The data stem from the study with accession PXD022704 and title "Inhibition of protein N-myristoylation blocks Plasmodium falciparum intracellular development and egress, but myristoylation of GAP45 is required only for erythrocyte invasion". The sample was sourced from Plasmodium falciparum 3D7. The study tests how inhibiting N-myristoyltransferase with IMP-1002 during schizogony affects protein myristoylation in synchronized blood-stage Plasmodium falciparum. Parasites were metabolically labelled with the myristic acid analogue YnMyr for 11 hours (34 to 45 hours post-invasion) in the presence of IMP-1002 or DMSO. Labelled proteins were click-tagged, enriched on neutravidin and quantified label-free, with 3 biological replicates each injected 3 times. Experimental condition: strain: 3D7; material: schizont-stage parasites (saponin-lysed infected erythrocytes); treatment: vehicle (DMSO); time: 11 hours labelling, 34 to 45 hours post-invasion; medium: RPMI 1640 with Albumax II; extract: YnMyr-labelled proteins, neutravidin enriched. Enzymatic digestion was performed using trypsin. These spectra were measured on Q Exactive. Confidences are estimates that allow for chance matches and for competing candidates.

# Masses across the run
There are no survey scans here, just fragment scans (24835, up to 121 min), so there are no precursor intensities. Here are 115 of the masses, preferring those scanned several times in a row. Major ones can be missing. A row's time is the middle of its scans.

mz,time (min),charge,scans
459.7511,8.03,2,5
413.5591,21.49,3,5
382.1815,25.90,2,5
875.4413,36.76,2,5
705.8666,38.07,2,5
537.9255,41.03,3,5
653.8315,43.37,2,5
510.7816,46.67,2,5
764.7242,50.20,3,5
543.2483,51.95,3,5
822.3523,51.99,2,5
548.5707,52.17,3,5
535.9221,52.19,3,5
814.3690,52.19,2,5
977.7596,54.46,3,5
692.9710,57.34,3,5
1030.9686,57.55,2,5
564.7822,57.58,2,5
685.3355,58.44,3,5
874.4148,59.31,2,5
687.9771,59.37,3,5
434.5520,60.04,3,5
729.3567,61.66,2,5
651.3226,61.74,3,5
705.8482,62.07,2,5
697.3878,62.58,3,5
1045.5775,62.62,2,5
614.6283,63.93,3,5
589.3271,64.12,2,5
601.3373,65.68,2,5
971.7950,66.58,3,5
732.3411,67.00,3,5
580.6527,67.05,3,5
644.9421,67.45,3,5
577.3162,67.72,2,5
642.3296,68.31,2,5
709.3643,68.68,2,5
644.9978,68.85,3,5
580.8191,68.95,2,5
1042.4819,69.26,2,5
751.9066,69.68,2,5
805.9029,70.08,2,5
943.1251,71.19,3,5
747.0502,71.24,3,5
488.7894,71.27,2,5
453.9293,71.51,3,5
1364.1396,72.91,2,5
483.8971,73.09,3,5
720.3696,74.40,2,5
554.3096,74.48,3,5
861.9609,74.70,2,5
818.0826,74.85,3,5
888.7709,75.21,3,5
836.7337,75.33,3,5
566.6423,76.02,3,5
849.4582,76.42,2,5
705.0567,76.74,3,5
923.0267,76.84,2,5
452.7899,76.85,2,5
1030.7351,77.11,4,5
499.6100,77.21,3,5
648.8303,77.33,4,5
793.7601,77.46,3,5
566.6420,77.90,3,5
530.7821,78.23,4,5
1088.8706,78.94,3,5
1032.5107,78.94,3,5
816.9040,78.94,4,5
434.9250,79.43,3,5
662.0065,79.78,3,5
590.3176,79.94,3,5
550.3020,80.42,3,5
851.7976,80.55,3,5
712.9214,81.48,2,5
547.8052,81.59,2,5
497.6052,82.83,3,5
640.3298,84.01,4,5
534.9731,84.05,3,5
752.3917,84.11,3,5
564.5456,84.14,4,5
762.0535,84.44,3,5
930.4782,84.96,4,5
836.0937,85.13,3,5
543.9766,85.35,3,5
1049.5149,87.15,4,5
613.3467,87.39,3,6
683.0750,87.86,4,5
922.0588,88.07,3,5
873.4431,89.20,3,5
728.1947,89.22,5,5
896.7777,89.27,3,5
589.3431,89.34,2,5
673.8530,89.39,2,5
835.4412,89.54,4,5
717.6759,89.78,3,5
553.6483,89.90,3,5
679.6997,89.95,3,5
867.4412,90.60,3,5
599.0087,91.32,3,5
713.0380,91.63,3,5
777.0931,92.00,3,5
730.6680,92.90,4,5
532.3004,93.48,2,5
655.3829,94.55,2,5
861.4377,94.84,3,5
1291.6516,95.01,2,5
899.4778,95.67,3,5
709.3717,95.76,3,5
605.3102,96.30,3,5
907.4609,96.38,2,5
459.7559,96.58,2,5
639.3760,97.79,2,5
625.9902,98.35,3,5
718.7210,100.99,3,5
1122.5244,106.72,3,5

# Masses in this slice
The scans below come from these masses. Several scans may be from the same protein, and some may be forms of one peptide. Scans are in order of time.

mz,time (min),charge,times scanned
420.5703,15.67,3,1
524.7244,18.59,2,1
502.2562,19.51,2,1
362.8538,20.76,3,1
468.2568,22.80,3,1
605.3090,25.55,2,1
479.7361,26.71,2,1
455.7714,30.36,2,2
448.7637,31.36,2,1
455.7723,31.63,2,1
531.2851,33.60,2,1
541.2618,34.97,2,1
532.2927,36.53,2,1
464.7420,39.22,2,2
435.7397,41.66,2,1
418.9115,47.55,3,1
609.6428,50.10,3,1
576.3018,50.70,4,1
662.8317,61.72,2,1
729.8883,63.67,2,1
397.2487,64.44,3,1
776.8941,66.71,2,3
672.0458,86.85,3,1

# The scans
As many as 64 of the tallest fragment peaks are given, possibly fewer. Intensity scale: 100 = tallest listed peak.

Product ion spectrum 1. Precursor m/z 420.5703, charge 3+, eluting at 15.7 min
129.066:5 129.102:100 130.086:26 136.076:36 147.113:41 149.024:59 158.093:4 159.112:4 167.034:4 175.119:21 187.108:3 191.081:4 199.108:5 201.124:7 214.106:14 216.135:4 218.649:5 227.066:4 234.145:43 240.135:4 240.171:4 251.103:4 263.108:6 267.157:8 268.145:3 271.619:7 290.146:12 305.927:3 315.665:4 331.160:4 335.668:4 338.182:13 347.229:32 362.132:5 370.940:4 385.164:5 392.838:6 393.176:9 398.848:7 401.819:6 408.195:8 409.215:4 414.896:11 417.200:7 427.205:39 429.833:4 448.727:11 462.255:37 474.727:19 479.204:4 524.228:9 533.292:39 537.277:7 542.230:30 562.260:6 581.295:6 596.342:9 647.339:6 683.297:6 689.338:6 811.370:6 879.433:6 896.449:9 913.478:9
Candidate: KKIQDNADISK
How sure: 99%
Labelled peaks: 129.10 b2++, 130.09 y1-NH3+, 147.11 y1+, 201.12 internal-IS, 216.14 y2-H2O+, 234.15 y2+, 240.17 b2-NH3+, 347.23 y3+, 414.90 prec-NH3+++, 448.73 b8-NH3++, 462.26 y4+, 533.29 y5+, 596.34 b5-NH3+, 647.34 y6+, 896.45 b8-NH3+, 913.48 b8+

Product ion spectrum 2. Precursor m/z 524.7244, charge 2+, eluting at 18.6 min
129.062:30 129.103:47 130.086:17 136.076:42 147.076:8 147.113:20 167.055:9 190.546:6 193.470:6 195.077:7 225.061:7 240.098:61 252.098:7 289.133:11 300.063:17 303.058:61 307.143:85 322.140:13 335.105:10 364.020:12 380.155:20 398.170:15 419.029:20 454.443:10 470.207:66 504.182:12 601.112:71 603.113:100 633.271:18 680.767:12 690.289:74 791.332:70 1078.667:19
Candidate: EQTGYYC[Carbamidomethyl]K
How sure: 99%
Labelled peaks: 129.10 y1-H2O+, 130.09 y1-NH3+, 136.08 imm(Y), 147.11 y1+, 240.10 b2-H2O+, 289.13 y2-H2O+, 307.14 y2+, 322.14 internal-TGY, 398.17 b4-H2O+, 470.21 y3+, 633.27 y4+, 690.29 y5+, 791.33 y6+

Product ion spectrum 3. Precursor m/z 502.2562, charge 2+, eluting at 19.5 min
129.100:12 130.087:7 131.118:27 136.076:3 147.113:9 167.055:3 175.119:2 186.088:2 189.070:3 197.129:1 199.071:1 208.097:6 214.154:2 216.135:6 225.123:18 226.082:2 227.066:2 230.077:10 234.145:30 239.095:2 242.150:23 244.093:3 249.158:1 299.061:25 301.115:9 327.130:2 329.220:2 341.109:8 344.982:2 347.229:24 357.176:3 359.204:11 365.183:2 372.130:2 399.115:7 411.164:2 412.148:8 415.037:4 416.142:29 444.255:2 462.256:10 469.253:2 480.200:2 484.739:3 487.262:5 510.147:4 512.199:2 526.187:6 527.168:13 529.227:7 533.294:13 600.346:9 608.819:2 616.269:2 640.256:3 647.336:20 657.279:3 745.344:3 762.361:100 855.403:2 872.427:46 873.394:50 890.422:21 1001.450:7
Against scan 1, this peptide measures about 256.19 Da lighter. The peaks in common include that scan's y1+, y2+, y3+, y4+, y5+ and y6+. Moved by the same mass: that scan's b8+ to 657.28 (b6+ here).
Candidate: IQDNADISK
How sure: 99%
Labelled peaks: 130.09 y1-NH3+, 147.11 y1+, 186.09 internal-NA, 214.15 a2+, 216.14 y2-H2O+, 225.12 b2-NH3+, 230.08 internal-DN, 234.15 y2+, 242.15 b2+, 244.09 internal-QD, 301.12 internal-DNA, 329.22 y3-H2O+, 347.23 y3+, 357.18 b3+, 416.14 internal-DNAD, 462.26 y4+, 533.29 y5+, 640.26 b6-NH3+, 647.34 y6+, 657.28 b6+, 745.34 y7-NH3+, 762.36 y7+, 873.39 y8-NH3+, 890.42 y8+

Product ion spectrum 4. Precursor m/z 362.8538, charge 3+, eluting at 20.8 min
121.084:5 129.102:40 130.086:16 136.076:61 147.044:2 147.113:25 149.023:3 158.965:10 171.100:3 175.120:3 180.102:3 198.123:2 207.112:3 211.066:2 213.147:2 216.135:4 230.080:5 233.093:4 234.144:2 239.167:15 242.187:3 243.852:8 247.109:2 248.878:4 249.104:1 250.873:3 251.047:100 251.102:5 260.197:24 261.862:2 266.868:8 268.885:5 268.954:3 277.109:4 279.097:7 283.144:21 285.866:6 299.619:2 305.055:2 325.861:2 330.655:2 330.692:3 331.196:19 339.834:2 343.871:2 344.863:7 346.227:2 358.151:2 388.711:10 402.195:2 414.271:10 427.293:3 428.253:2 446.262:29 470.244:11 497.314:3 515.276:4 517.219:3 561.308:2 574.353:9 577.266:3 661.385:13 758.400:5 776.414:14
Candidate: FYDSKGEIK
How sure: 99%
Labelled peaks: 129.10 y1-H2O+, 130.09 y1-NH3+, 136.08 imm(Y), 147.11 y1+, 198.12 internal-SK-H2O, 216.14 internal-SK, 242.19 y2-H2O+, 251.10 internal-YD-CO, 260.20 y2+, 279.10 internal-YD, 283.14 a2+, 331.20 y6++, 388.71 y7++, 402.20 internal-SKGE, 428.25 y4-H2O+, 446.26 y4+, 470.24 y8++, 574.35 y5+, 661.39 y6+, 758.40 y7-H2O+, 776.41 y7+

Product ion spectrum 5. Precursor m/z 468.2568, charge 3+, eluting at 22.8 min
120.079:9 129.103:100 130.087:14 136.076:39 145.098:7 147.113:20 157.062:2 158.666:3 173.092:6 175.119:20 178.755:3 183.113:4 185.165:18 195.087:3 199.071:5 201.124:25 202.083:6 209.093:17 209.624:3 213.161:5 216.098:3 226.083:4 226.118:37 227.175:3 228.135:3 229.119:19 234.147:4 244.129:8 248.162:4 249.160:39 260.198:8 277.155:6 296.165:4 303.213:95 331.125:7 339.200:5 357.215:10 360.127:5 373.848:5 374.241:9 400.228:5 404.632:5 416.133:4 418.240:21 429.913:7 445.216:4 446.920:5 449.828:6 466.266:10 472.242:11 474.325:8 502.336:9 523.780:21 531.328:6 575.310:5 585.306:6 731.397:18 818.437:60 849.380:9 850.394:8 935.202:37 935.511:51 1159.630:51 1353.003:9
Candidate: DKIDISNDKNLK
How sure: 99%
Labelled peaks: 129.10 y1-H2O+, 130.09 y1-NH3+, 147.11 y1+, 226.12 b2-H2O+, 244.13 b2+, 260.20 y2+, 339.20 b3-H2O+, 357.22 b3+, 374.24 y3+, 429.91 y11+++, 466.27 y8++, 472.24 b4+, 502.34 y4+, 523.78 y9++, 818.44 y7+, 1159.63 y10+

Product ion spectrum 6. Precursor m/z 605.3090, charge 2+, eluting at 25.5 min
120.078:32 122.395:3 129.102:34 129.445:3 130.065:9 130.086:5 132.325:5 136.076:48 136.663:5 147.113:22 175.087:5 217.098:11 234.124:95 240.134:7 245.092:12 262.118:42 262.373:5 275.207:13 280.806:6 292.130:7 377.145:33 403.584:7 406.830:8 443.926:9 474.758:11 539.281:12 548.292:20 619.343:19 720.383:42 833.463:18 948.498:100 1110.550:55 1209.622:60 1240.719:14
Candidate: NFDLTSQEKK
How sure: 99%
Labelled peaks: 129.10 y1-H2O+, 130.09 y1-NH3+, 147.11 y1+, 234.12 a2+, 245.09 b2-NH3+, 262.12 b2+, 275.21 y2+, 377.15 b3+, 474.76 y8++, 539.28 y9-H2O++, 548.29 y9++, 619.34 y5+, 720.38 y6+, 833.46 y7+, 948.50 y8+

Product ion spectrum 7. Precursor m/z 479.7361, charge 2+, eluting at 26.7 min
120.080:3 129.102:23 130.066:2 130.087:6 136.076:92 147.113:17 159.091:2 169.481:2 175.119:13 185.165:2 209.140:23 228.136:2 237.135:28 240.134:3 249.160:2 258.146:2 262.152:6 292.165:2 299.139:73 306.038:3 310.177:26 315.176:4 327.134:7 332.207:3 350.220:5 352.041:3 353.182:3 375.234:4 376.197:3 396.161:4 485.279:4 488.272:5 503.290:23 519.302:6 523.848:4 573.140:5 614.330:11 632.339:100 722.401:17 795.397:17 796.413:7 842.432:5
Candidate: YYEQLSR
How sure: 98%
Labelled peaks: 136.08 imm(Y), 175.12 y1+, 262.15 y2+, 299.14 a2+, 327.13 b2+, 375.23 y3+, 485.28 y4-H2O+, 503.29 y4+, 614.33 y5-H2O+, 632.34 y5+, 795.40 y6+

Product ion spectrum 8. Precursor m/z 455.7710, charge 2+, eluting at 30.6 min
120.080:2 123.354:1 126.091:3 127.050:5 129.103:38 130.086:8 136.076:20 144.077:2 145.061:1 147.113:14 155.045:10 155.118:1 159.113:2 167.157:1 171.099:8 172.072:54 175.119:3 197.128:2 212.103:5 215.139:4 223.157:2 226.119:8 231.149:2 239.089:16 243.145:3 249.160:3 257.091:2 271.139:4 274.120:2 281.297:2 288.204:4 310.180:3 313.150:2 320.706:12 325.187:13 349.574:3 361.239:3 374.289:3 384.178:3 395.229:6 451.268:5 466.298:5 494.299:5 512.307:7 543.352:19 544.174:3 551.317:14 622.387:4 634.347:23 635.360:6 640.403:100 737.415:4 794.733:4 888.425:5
Candidate: GNVPPSLVK
How sure: 70%
Labelled peaks: 129.10 y1-H2O+, 130.09 y1-NH3+, 144.08 a2+, 147.11 y1+, 155.05 b2-NH3+, 172.07 b2+, 197.13 internal-VP, 215.14 y4-NH3++, 243.15 a3+, 271.14 b3+, 320.71 y6++, 395.23 internal-PPSL, 494.30 internal-PPSLV, 543.35 y5+, 622.39 y6-H2O+, 640.40 y6+

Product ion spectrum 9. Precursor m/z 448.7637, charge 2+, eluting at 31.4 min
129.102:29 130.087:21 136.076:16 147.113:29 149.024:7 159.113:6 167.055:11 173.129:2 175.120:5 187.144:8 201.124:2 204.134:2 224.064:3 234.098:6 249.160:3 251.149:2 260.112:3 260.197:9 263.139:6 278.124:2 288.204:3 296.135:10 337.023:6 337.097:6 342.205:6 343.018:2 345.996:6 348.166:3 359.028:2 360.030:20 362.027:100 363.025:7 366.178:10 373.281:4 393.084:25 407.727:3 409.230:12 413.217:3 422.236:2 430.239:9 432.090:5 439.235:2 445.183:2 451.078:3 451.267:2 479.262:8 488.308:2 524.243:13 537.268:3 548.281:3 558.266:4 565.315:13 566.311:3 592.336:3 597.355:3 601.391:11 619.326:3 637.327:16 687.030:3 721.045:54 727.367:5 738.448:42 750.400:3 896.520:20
Candidate: GTHLDLLK
How sure: 99%
Labelled peaks: 129.10 y1-H2O+, 130.09 y1-NH3+, 147.11 y1+, 260.20 y2+, 278.12 b3-H2O+, 296.14 b3+, 342.21 internal-LDL, 366.18 internal-HLD, 373.28 y3+, 479.26 internal-HLDL, 488.31 y4+, 524.24 b5+, 601.39 y5+, 619.33 b6-H2O+, 637.33 b6+, 738.45 y6+, 896.52 prec+

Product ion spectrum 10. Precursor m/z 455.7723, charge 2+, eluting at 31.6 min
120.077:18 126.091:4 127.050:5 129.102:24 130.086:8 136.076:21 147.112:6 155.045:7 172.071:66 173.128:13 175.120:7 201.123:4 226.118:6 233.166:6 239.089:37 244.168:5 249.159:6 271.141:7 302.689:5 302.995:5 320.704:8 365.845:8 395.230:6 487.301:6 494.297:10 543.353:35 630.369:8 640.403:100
Candidate: GNVPPSLVK
How sure: 80%
Labelled peaks: 129.10 y1-H2O+, 130.09 y1-NH3+, 147.11 y1+, 155.05 b2-NH3+, 172.07 b2+, 173.13 internal-SL-CO, 201.12 internal-SL, 271.14 b3+, 320.70 y6++, 395.23 internal-PPSL, 494.30 internal-PPSLV, 543.35 y5+, 640.40 y6+

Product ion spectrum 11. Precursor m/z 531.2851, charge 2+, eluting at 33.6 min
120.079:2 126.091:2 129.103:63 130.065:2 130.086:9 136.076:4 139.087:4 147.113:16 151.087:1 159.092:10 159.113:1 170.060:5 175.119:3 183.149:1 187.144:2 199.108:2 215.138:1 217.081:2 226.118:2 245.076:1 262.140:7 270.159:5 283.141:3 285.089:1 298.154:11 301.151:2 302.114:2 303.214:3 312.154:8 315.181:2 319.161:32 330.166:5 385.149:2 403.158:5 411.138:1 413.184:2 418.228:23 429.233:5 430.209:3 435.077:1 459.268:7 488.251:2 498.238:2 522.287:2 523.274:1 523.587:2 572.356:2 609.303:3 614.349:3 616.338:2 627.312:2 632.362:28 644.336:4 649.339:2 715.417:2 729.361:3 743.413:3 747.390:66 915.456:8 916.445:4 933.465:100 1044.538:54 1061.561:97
Candidate: KWDTLVGDK
How sure: 99%
Labelled peaks: 129.10 y1-H2O+, 130.09 y1-NH3+, 147.11 y1+, 159.09 imm(W), 187.14 internal-TL-CO, 215.14 internal-TL, 217.08 internal-DT, 262.14 y2+, 298.15 b2-NH3+, 301.15 y3-H2O+, 302.11 internal-WD, 312.15 internal-DTL-H2O, 315.18 b2+, 319.16 y3+, 330.17 internal-DTL, 385.15 internal-WDT-H2O, 403.16 internal-WDT, 413.18 b3-NH3+, 418.23 y4+, 429.23 internal-DTLV, 430.21 b3+, 614.35 y6-H2O+, 627.31 b5-NH3+, 632.36 y6+, 644.34 b5+, 715.42 a6+, 743.41 b6+, 747.39 y7+, 915.46 b8+, 916.45 y8-NH3+, 933.47 y8+, 1061.56 prec+

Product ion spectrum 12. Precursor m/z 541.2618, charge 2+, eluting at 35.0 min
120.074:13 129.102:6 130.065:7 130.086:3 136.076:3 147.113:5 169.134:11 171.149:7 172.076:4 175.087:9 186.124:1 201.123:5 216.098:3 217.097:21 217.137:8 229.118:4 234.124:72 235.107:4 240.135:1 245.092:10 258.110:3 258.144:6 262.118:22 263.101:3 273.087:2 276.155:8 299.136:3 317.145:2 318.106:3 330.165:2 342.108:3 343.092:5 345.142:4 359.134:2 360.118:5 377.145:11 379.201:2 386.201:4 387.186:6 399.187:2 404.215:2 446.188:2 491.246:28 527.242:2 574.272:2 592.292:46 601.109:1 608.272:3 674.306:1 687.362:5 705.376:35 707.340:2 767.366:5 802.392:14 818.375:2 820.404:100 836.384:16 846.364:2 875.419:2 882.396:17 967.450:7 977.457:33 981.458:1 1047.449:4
Compared with scan 6, the neutral mass is about 128.09 Da lighter. Shared peaks include that scan's b2+, b3+ and y1+. Moved by the same mass: scan 6's y5+ to 491.25 (y4+ here), y6+ to 592.29 (y5+ here), y7+ to 705.38 (y6+ here), y8+ to 820.40 (y7+ here).
Candidate: NFDLTSQEK
How sure: 99%
Labelled peaks: 129.10 y1-H2O+, 130.09 y1-NH3+, 147.11 y1+, 201.12 internal-DL-CO, 216.10 internal-SQ, 229.12 internal-DL, 234.12 a2+, 235.11 internal-FD-CO, 245.09 b2-NH3+, 258.11 internal-QE, 258.14 y2-H2O+, 262.12 b2+, 263.10 internal-FD, 276.16 y2+, 299.14 internal-TSQ-H2O, 317.15 internal-TSQ, 330.17 internal-DLT, 345.14 internal-SQE, 359.13 b3-H2O+, 360.12 b3-NH3+, 377.15 b3+, 386.20 y3-H2O+, 387.19 y3-NH3+, 404.22 y3+, 446.19 internal-TSQE, 491.25 y4+, 592.29 y5+, 687.36 y6-H2O+, 705.38 y6+, 802.39 y7-H2O+, 820.40 y7+

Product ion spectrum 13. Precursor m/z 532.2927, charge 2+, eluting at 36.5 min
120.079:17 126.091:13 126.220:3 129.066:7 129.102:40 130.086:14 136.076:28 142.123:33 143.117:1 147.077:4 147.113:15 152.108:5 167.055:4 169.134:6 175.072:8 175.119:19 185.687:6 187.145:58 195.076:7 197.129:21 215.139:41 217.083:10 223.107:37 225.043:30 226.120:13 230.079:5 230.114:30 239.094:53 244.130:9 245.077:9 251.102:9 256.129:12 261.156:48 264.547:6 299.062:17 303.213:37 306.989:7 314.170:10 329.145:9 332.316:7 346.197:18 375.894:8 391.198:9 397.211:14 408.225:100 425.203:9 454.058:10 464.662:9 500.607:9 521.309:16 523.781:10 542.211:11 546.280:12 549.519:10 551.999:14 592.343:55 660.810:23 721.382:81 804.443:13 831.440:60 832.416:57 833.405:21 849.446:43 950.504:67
Candidate: ITQEAIFNK
How sure: 99%
Labelled peaks: 120.08 imm(F), 129.10 y1-H2O+, 130.09 y1-NH3+, 147.11 y1+, 187.15 a2+, 197.13 b2-H2O+, 215.14 b2+, 230.11 internal-TQ, 244.13 y2-NH3+, 261.16 y2+, 314.17 internal-EAI, 329.15 internal-QEA, 391.20 y3-NH3+, 408.23 y3+, 521.31 y4+, 523.78 prec-NH3++, 592.34 y5+, 721.38 y6+, 831.44 y7-H2O+, 832.42 y7-NH3+, 849.45 y7+, 950.50 y8+

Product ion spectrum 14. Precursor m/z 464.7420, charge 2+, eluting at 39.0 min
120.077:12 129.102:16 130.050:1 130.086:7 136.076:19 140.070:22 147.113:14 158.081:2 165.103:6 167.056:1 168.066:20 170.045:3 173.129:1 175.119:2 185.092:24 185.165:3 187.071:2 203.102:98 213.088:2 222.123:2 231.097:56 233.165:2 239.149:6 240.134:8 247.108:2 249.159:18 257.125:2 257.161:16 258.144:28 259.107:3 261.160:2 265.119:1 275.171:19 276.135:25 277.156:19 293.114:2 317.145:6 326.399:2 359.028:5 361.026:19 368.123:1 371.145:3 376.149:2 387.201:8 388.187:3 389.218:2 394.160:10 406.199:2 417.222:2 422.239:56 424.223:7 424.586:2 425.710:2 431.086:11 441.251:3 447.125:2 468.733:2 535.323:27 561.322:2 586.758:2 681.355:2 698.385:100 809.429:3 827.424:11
Candidate: TEYLFQK
How sure: 99%
Labelled peaks: 129.10 y1-H2O+, 130.09 y1-NH3+, 136.08 imm(Y), 147.11 y1+, 203.10 a2+, 213.09 b2-H2O+, 231.10 b2+, 233.17 internal-LF-CO, 249.16 internal-YL-CO, 257.16 y2-H2O+, 258.14 y2-NH3+, 261.16 internal-LF, 265.12 internal-EY-CO, 275.17 y2+, 276.14 internal-FQ, 277.16 internal-YL, 293.11 internal-EY, 376.15 b3-H2O+, 388.19 internal-EYL-H2O, 389.22 internal-LFQ, 394.16 b3+, 406.20 internal-EYL, 422.24 y3+, 424.22 internal-YLF, 535.32 y4+, 681.36 y5-NH3+, 698.39 y5+, 827.42 y6+

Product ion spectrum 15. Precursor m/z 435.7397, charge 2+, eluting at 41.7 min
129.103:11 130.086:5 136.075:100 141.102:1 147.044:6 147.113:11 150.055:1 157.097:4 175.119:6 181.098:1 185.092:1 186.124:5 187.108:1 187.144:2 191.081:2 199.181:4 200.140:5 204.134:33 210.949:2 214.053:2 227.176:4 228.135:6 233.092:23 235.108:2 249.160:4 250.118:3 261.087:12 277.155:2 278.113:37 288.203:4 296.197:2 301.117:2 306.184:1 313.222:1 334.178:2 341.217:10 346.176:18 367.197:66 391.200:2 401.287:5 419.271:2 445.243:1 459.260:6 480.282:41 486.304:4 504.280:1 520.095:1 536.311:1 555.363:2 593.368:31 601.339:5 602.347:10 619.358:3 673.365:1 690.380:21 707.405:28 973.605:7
Candidate: YNILYGK
How sure: 99%
Labelled peaks: 129.10 y1-H2O+, 130.09 y1-NH3+, 136.08 imm(Y), 147.11 y1+, 186.12 y2-H2O+, 187.11 y2-NH3+, 199.18 internal-IL-CO, 200.14 internal-NI-CO, 204.13 y2+, 227.18 internal-IL, 228.14 internal-NI, 249.16 internal-LY-CO, 250.12 a2+, 261.09 b2-NH3+, 277.16 internal-LY, 278.11 b2+, 334.18 internal-LYG, 341.22 internal-NIL, 367.20 y3+, 391.20 b3+, 480.28 y4+, 504.28 b4+, 593.37 y5+, 690.38 y6-NH3+, 707.41 y6+

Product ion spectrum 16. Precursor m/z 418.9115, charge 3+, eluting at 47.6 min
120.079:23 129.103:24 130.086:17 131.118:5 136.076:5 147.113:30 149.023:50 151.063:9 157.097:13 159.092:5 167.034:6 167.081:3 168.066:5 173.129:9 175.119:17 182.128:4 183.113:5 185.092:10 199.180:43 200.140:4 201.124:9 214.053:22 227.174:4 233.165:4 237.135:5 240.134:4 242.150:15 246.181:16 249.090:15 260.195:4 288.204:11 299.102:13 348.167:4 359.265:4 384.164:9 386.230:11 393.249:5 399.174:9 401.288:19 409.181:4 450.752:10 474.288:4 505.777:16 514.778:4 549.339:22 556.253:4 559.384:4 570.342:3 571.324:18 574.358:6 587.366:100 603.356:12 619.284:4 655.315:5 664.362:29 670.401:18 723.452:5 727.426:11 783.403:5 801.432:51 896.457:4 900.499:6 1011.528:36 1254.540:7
Candidate: LLQVHN[Deamidated]GVFVK
How sure: 99%
Labelled peaks: 120.08 imm(F), 129.10 y1-H2O+, 130.09 y1-NH3+, 147.11 y1+, 199.18 a2+, 227.17 b2+, 246.18 y2+, 393.25 y3+, 409.18 internal-VHN[Deamidated]G, 450.75 y8++, 514.78 y9++, 549.34 y5+, 571.32 y10++, 664.36 y6+, 801.43 y7+, 900.50 y8+, 1011.53 y9-NH3+

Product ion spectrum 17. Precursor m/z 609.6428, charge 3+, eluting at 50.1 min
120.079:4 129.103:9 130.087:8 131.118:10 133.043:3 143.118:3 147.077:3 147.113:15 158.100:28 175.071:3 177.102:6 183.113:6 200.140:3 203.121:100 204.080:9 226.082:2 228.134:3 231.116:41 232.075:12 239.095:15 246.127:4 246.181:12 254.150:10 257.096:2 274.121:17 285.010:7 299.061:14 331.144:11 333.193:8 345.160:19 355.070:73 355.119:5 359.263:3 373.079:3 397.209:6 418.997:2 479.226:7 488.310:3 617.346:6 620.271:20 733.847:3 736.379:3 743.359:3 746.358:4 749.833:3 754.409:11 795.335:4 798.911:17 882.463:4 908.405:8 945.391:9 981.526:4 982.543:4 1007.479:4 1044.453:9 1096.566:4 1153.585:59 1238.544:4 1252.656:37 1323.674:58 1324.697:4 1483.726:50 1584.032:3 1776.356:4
Candidate: MVLC[Carbamidomethyl]AVGDVQHEEIVK
How sure: 99%
Labelled peaks: 129.10 y1-H2O+, 130.09 y1-NH3+, 133.04 imm(C(cam)), 147.11 y1+, 200.14 internal-VQ-CO, 203.12 a2+, 204.08 internal-C[Carbamidomethyl]A-CO, 228.13 internal-VQ, 231.12 b2+, 232.08 internal-C[Carbamidomethyl]A, 246.13 internal-LC[Carbamidomethyl]-CO, 246.18 y2+, 274.12 internal-LC[Carbamidomethyl], 331.14 internal-C[Carbamidomethyl]AV, 345.16 internal-LC[Carbamidomethyl]A, 359.26 y3+, 488.31 y4+, 617.35 y5+, 733.85 y13-NH3++, 754.41 y6+, 798.91 y14++, 882.46 y7+, 981.53 y8+, 1096.57 y9+, 1153.59 y10+, 1252.66 y11+, 1323.67 y12+, 1483.73 y13+

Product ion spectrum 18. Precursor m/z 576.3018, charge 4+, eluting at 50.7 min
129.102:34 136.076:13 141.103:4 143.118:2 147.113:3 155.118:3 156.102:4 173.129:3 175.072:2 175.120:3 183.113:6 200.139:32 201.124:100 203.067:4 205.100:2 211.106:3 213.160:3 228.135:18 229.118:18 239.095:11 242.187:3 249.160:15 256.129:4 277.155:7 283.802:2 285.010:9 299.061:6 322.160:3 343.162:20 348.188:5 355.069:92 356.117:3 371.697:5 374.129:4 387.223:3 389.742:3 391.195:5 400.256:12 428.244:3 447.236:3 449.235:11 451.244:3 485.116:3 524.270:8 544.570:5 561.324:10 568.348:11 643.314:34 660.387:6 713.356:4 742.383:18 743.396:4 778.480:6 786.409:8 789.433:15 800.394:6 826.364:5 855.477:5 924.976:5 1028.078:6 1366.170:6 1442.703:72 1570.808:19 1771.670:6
Candidate: DINIYIKPGTTC[Carbamidomethyl]ALVGHTGSGK
How sure: 90%
Labelled peaks: 129.10 y1-H2O+, 136.08 imm(Y), 147.11 y1+, 200.14 internal-IN-CO, 201.12 a2+, 211.11 b2-H2O+, 213.16 internal-LV, 228.14 internal-IN, 229.12 b2+, 242.19 internal-IK, 249.16 internal-IY-CO, 256.13 internal-PGT, 277.16 internal-IY, 322.16 y7++, 343.16 b3+, 348.19 y4+, 371.70 y8++, 391.20 internal-NIY, 428.24 y9++, 449.24 y5+, 524.27 y16+++, 643.31 y7+, 742.38 y8+, 855.48 y9+, 1442.70 y15+, 1570.81 y16+

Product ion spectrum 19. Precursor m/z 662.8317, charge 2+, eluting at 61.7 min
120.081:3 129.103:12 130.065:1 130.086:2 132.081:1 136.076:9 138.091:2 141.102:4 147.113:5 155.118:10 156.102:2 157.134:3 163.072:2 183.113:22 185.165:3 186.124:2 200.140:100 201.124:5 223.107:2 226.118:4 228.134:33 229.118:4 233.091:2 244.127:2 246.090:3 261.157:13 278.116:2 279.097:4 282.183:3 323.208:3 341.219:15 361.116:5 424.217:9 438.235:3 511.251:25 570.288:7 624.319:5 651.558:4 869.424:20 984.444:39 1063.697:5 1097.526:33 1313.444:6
Candidate: NLLDMNISYNK
How sure: 99%
Labelled peaks: 129.10 y1-H2O+, 130.09 y1-NH3+, 136.08 imm(Y), 147.11 y1+, 183.11 internal-IS-H2O, 200.14 a2+, 201.12 internal-IS, 228.13 b2+, 229.12 internal-LD, 244.13 y2-NH3+, 246.09 internal-MN, 261.16 y2+, 323.21 b3-H2O+, 341.22 b3+, 361.12 internal-DMN, 424.22 y3+, 438.24 b4-H2O+, 511.25 y4+, 869.42 y7+, 984.44 y8+, 1097.53 y9+

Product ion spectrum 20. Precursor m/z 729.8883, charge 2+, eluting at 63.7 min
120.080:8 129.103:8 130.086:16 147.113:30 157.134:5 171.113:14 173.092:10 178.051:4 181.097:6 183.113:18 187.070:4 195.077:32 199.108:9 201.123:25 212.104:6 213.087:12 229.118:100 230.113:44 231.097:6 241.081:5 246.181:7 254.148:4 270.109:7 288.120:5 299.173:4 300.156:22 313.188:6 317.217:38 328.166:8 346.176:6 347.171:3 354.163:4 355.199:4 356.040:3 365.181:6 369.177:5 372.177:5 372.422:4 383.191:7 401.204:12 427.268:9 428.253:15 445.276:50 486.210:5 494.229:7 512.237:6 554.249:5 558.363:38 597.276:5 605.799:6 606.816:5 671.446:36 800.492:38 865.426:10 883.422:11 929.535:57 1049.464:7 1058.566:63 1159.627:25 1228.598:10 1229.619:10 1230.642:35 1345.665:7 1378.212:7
Candidate: LDATEEELIQAVK
How sure: 99%
Labelled peaks: 129.10 y1-H2O+, 130.09 y1-NH3+, 147.11 y1+, 171.11 internal-AV, 173.09 internal-AT, 187.07 internal-DA, 201.12 a2+, 213.09 internal-TE-H2O, 229.12 b2+, 231.10 internal-TE, 246.18 y2+, 270.11 internal-DAT-H2O, 288.12 internal-DAT, 299.17 internal-QAV, 300.16 b3+, 313.19 internal-IQA, 317.22 y3+, 354.16 internal-EEL-H2O, 372.18 internal-EEL, 383.19 b4-H2O+, 401.20 b4+, 427.27 y4-H2O+, 428.25 y4-NH3+, 445.28 y4+, 512.24 b5-H2O+, 558.36 y5+, 606.82 y11-H2O++, 671.45 y6+, 800.49 y7+, 929.54 y8+, 1058.57 y9+, 1159.63 y10+, 1230.64 y11+, 1345.67 y12+

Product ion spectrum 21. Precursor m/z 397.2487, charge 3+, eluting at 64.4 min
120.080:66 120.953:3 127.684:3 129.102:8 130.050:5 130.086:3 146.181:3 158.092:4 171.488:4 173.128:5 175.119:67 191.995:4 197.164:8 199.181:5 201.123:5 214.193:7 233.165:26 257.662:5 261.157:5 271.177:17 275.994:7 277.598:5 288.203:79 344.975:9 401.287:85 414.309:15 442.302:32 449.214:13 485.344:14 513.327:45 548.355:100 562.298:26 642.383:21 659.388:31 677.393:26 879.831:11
Candidate: KISLAEFILR
How sure: 99%
Labelled peaks: 120.08 imm(F), 158.09 y1-NH3+, 173.13 internal-IS-CO, 175.12 y1+, 201.12 internal-IS, 214.19 a2+, 233.17 internal-FI-CO, 261.16 internal-FI, 271.18 y2-NH3+, 288.20 y2+, 401.29 y3+, 414.31 a4+, 442.30 b4+, 548.36 y4+, 642.38 b6+, 659.39 y5-H2O+, 677.39 y5+

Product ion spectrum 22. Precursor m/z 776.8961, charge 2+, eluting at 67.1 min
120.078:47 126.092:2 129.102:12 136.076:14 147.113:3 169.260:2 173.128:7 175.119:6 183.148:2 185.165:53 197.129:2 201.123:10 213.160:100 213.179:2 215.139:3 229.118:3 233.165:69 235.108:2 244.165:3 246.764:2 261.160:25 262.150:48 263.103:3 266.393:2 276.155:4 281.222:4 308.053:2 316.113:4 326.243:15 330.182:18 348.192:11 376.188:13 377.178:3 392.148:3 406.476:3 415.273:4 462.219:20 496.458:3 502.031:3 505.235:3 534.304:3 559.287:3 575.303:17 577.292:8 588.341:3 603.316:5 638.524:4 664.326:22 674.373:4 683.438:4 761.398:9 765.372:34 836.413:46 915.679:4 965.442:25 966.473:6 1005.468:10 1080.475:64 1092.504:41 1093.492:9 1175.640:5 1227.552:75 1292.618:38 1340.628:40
Candidate: IVIFDEATSSLDSR
How sure: 99%
Labelled peaks: 173.13 internal-SL-CO, 175.12 y1+, 185.17 a2+, 201.12 internal-SL, 213.16 b2+, 229.12 internal-LD, 233.17 internal-IF-CO, 235.11 internal-FD-CO, 261.16 internal-IF, 262.15 y2+, 263.10 internal-FD, 316.11 internal-DEA, 326.24 b3+, 376.19 internal-IFD, 377.18 y3+, 392.15 internal-FDE, 559.29 y5-H2O+, 577.29 y5+, 588.34 b5+, 664.33 y6+, 765.37 y7+, 836.41 y8+, 965.44 y9+, 1080.48 y10+, 1227.55 y11+, 1340.63 y12+

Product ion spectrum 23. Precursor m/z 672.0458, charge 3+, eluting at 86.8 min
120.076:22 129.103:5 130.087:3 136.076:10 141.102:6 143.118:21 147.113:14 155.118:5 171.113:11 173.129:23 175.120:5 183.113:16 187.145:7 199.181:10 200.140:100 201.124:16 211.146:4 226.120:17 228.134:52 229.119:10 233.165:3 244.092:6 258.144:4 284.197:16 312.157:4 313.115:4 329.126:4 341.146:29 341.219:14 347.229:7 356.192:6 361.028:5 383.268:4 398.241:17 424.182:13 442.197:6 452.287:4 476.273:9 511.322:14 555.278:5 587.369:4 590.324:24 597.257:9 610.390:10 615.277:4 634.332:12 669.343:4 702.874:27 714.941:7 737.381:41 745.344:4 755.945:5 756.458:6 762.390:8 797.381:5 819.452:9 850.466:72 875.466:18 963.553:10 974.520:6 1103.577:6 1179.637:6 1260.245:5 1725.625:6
Candidate: NIIGIVPQDTILFNESIK
How sure: 99%
Labelled peaks: 129.10 y1-H2O+, 130.09 y1-NH3+, 143.12 internal-IG-CO, 147.11 y1+, 171.11 internal-IG, 173.13 internal-SI-CO, 183.11 internal-SI-H2O, 200.14 a2+, 201.12 internal-SI, 226.12 internal-PQ, 228.13 b2+, 244.09 internal-QD, 284.20 internal-IIG, 341.15 internal-PQD, 341.22 b3+, 347.23 y3+, 383.27 internal-IGIV, 398.24 b4+, 442.20 internal-PQDT, 476.27 y4+, 511.32 b5+, 555.28 internal-PQDTI, 610.39 b6+, 702.87 y12++, 737.38 y6+, 850.47 y7+, 963.55 y8+, 1179.64 y10+

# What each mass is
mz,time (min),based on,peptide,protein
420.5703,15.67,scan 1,KKIQDNADISK,"60S ribosomal protein L7, putative (O97250)"
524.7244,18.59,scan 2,EQTGYYC[Carbamidomethyl]K,"Mitochondrial-processing peptidase subunit beta, putative (Q8I2I2)"
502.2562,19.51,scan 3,IQDNADISK,"60S ribosomal protein L7, putative (O97250)"
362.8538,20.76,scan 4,FYDSKGEIK,Multidrug resistance protein 2 (Q8IKZ6)
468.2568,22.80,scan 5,DKIDISNDKNLK,Multidrug resistance protein 2 (Q8IKZ6)
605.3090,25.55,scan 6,NFDLTSQEKK,Multidrug resistance protein 2 (Q8IKZ6)
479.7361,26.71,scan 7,YYEQLSR,Uncharacterized protein (Q8IEH4)
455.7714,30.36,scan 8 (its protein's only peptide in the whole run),GNVPPSLVK (uncertain),"Ribosome associated membrane protein RAMP4, putative (Q8I655), if the peptide is right (rests on one peptide)"
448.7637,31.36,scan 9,GTHLDLLK,Multidrug resistance protein 2 (Q8IKZ6)
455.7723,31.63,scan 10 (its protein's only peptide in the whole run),GNVPPSLVK (uncertain),"Ribosome associated membrane protein RAMP4, putative (Q8I655), if the peptide is right (rests on one peptide)"
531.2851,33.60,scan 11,KWDTLVGDK,Multidrug resistance protein 2 (Q8IKZ6)
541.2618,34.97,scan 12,NFDLTSQEK,Multidrug resistance protein 2 (Q8IKZ6)
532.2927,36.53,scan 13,ITQEAIFNK,Uncharacterized protein (Q8IEH4)
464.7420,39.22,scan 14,TEYLFQK,Multidrug resistance protein 2 (Q8IKZ6)
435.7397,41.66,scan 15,YNILYGK,Multidrug resistance protein 2 (Q8IKZ6)
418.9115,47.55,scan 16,LLQVHN[Deamidated]GVFVK,"60S ribosomal protein L7, putative (O97250)"
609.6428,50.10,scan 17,MVLC[Carbamidomethyl]AVGDVQHEEIVK,"Mitochondrial-processing peptidase subunit beta, putative (Q8I2I2)"
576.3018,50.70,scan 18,DINIYIKPGTTC[Carbamidomethyl]ALVGHTGSGK,Multidrug resistance protein 2 (Q8IKZ6)
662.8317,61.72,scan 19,NLLDMNISYNK,Multidrug resistance protein 2 (Q8IKZ6)
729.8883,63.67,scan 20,LDATEEELIQAVK,Multidrug resistance protein 2 (Q8IKZ6)
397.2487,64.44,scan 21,KISLAEFILR,"Mitochondrial-processing peptidase subunit beta, putative (Q8I2I2)"
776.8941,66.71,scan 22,IVIFDEATSSLDSR,Multidrug resistance protein 2 (Q8IKZ6)
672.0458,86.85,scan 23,NIIGIVPQDTILFNESIK,Multidrug resistance protein 2 (Q8IKZ6)

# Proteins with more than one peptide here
- Scans 1, 3 and 16: 3 peptides of 60S ribosomal protein L7, putative (PF3D7_0307200, O97250). These scans cover residues 117-127 and 174-184 of its 257 residues.
- Scans 2, 17 and 21: 3 peptides of Mitochondrial-processing peptidase subunit beta, putative (PF3D7_0933600, Q8I2I2). These scans cover residues 121-128, 223-238 and 427-436 of its 484 residues.
- Scans 4, 5, 6, 9, 11, 12, 14, 15, 18, 19, 20, 22 and 23: 13 peptides of Multidrug resistance protein 2 (PF3D7_1447900, Q8IKZ6). These scans cover residues 224-234, 660-681, 706-727, 737-745, 761-798, 812-820, 844-864 and 903-910 of its 1024 residues.
- Scans 7 and 13: 2 peptides of Uncharacterized protein (PF3D7_1314000, Q8IEH4). These scans cover residues 299-305 and 584-592 of its 1205 residues.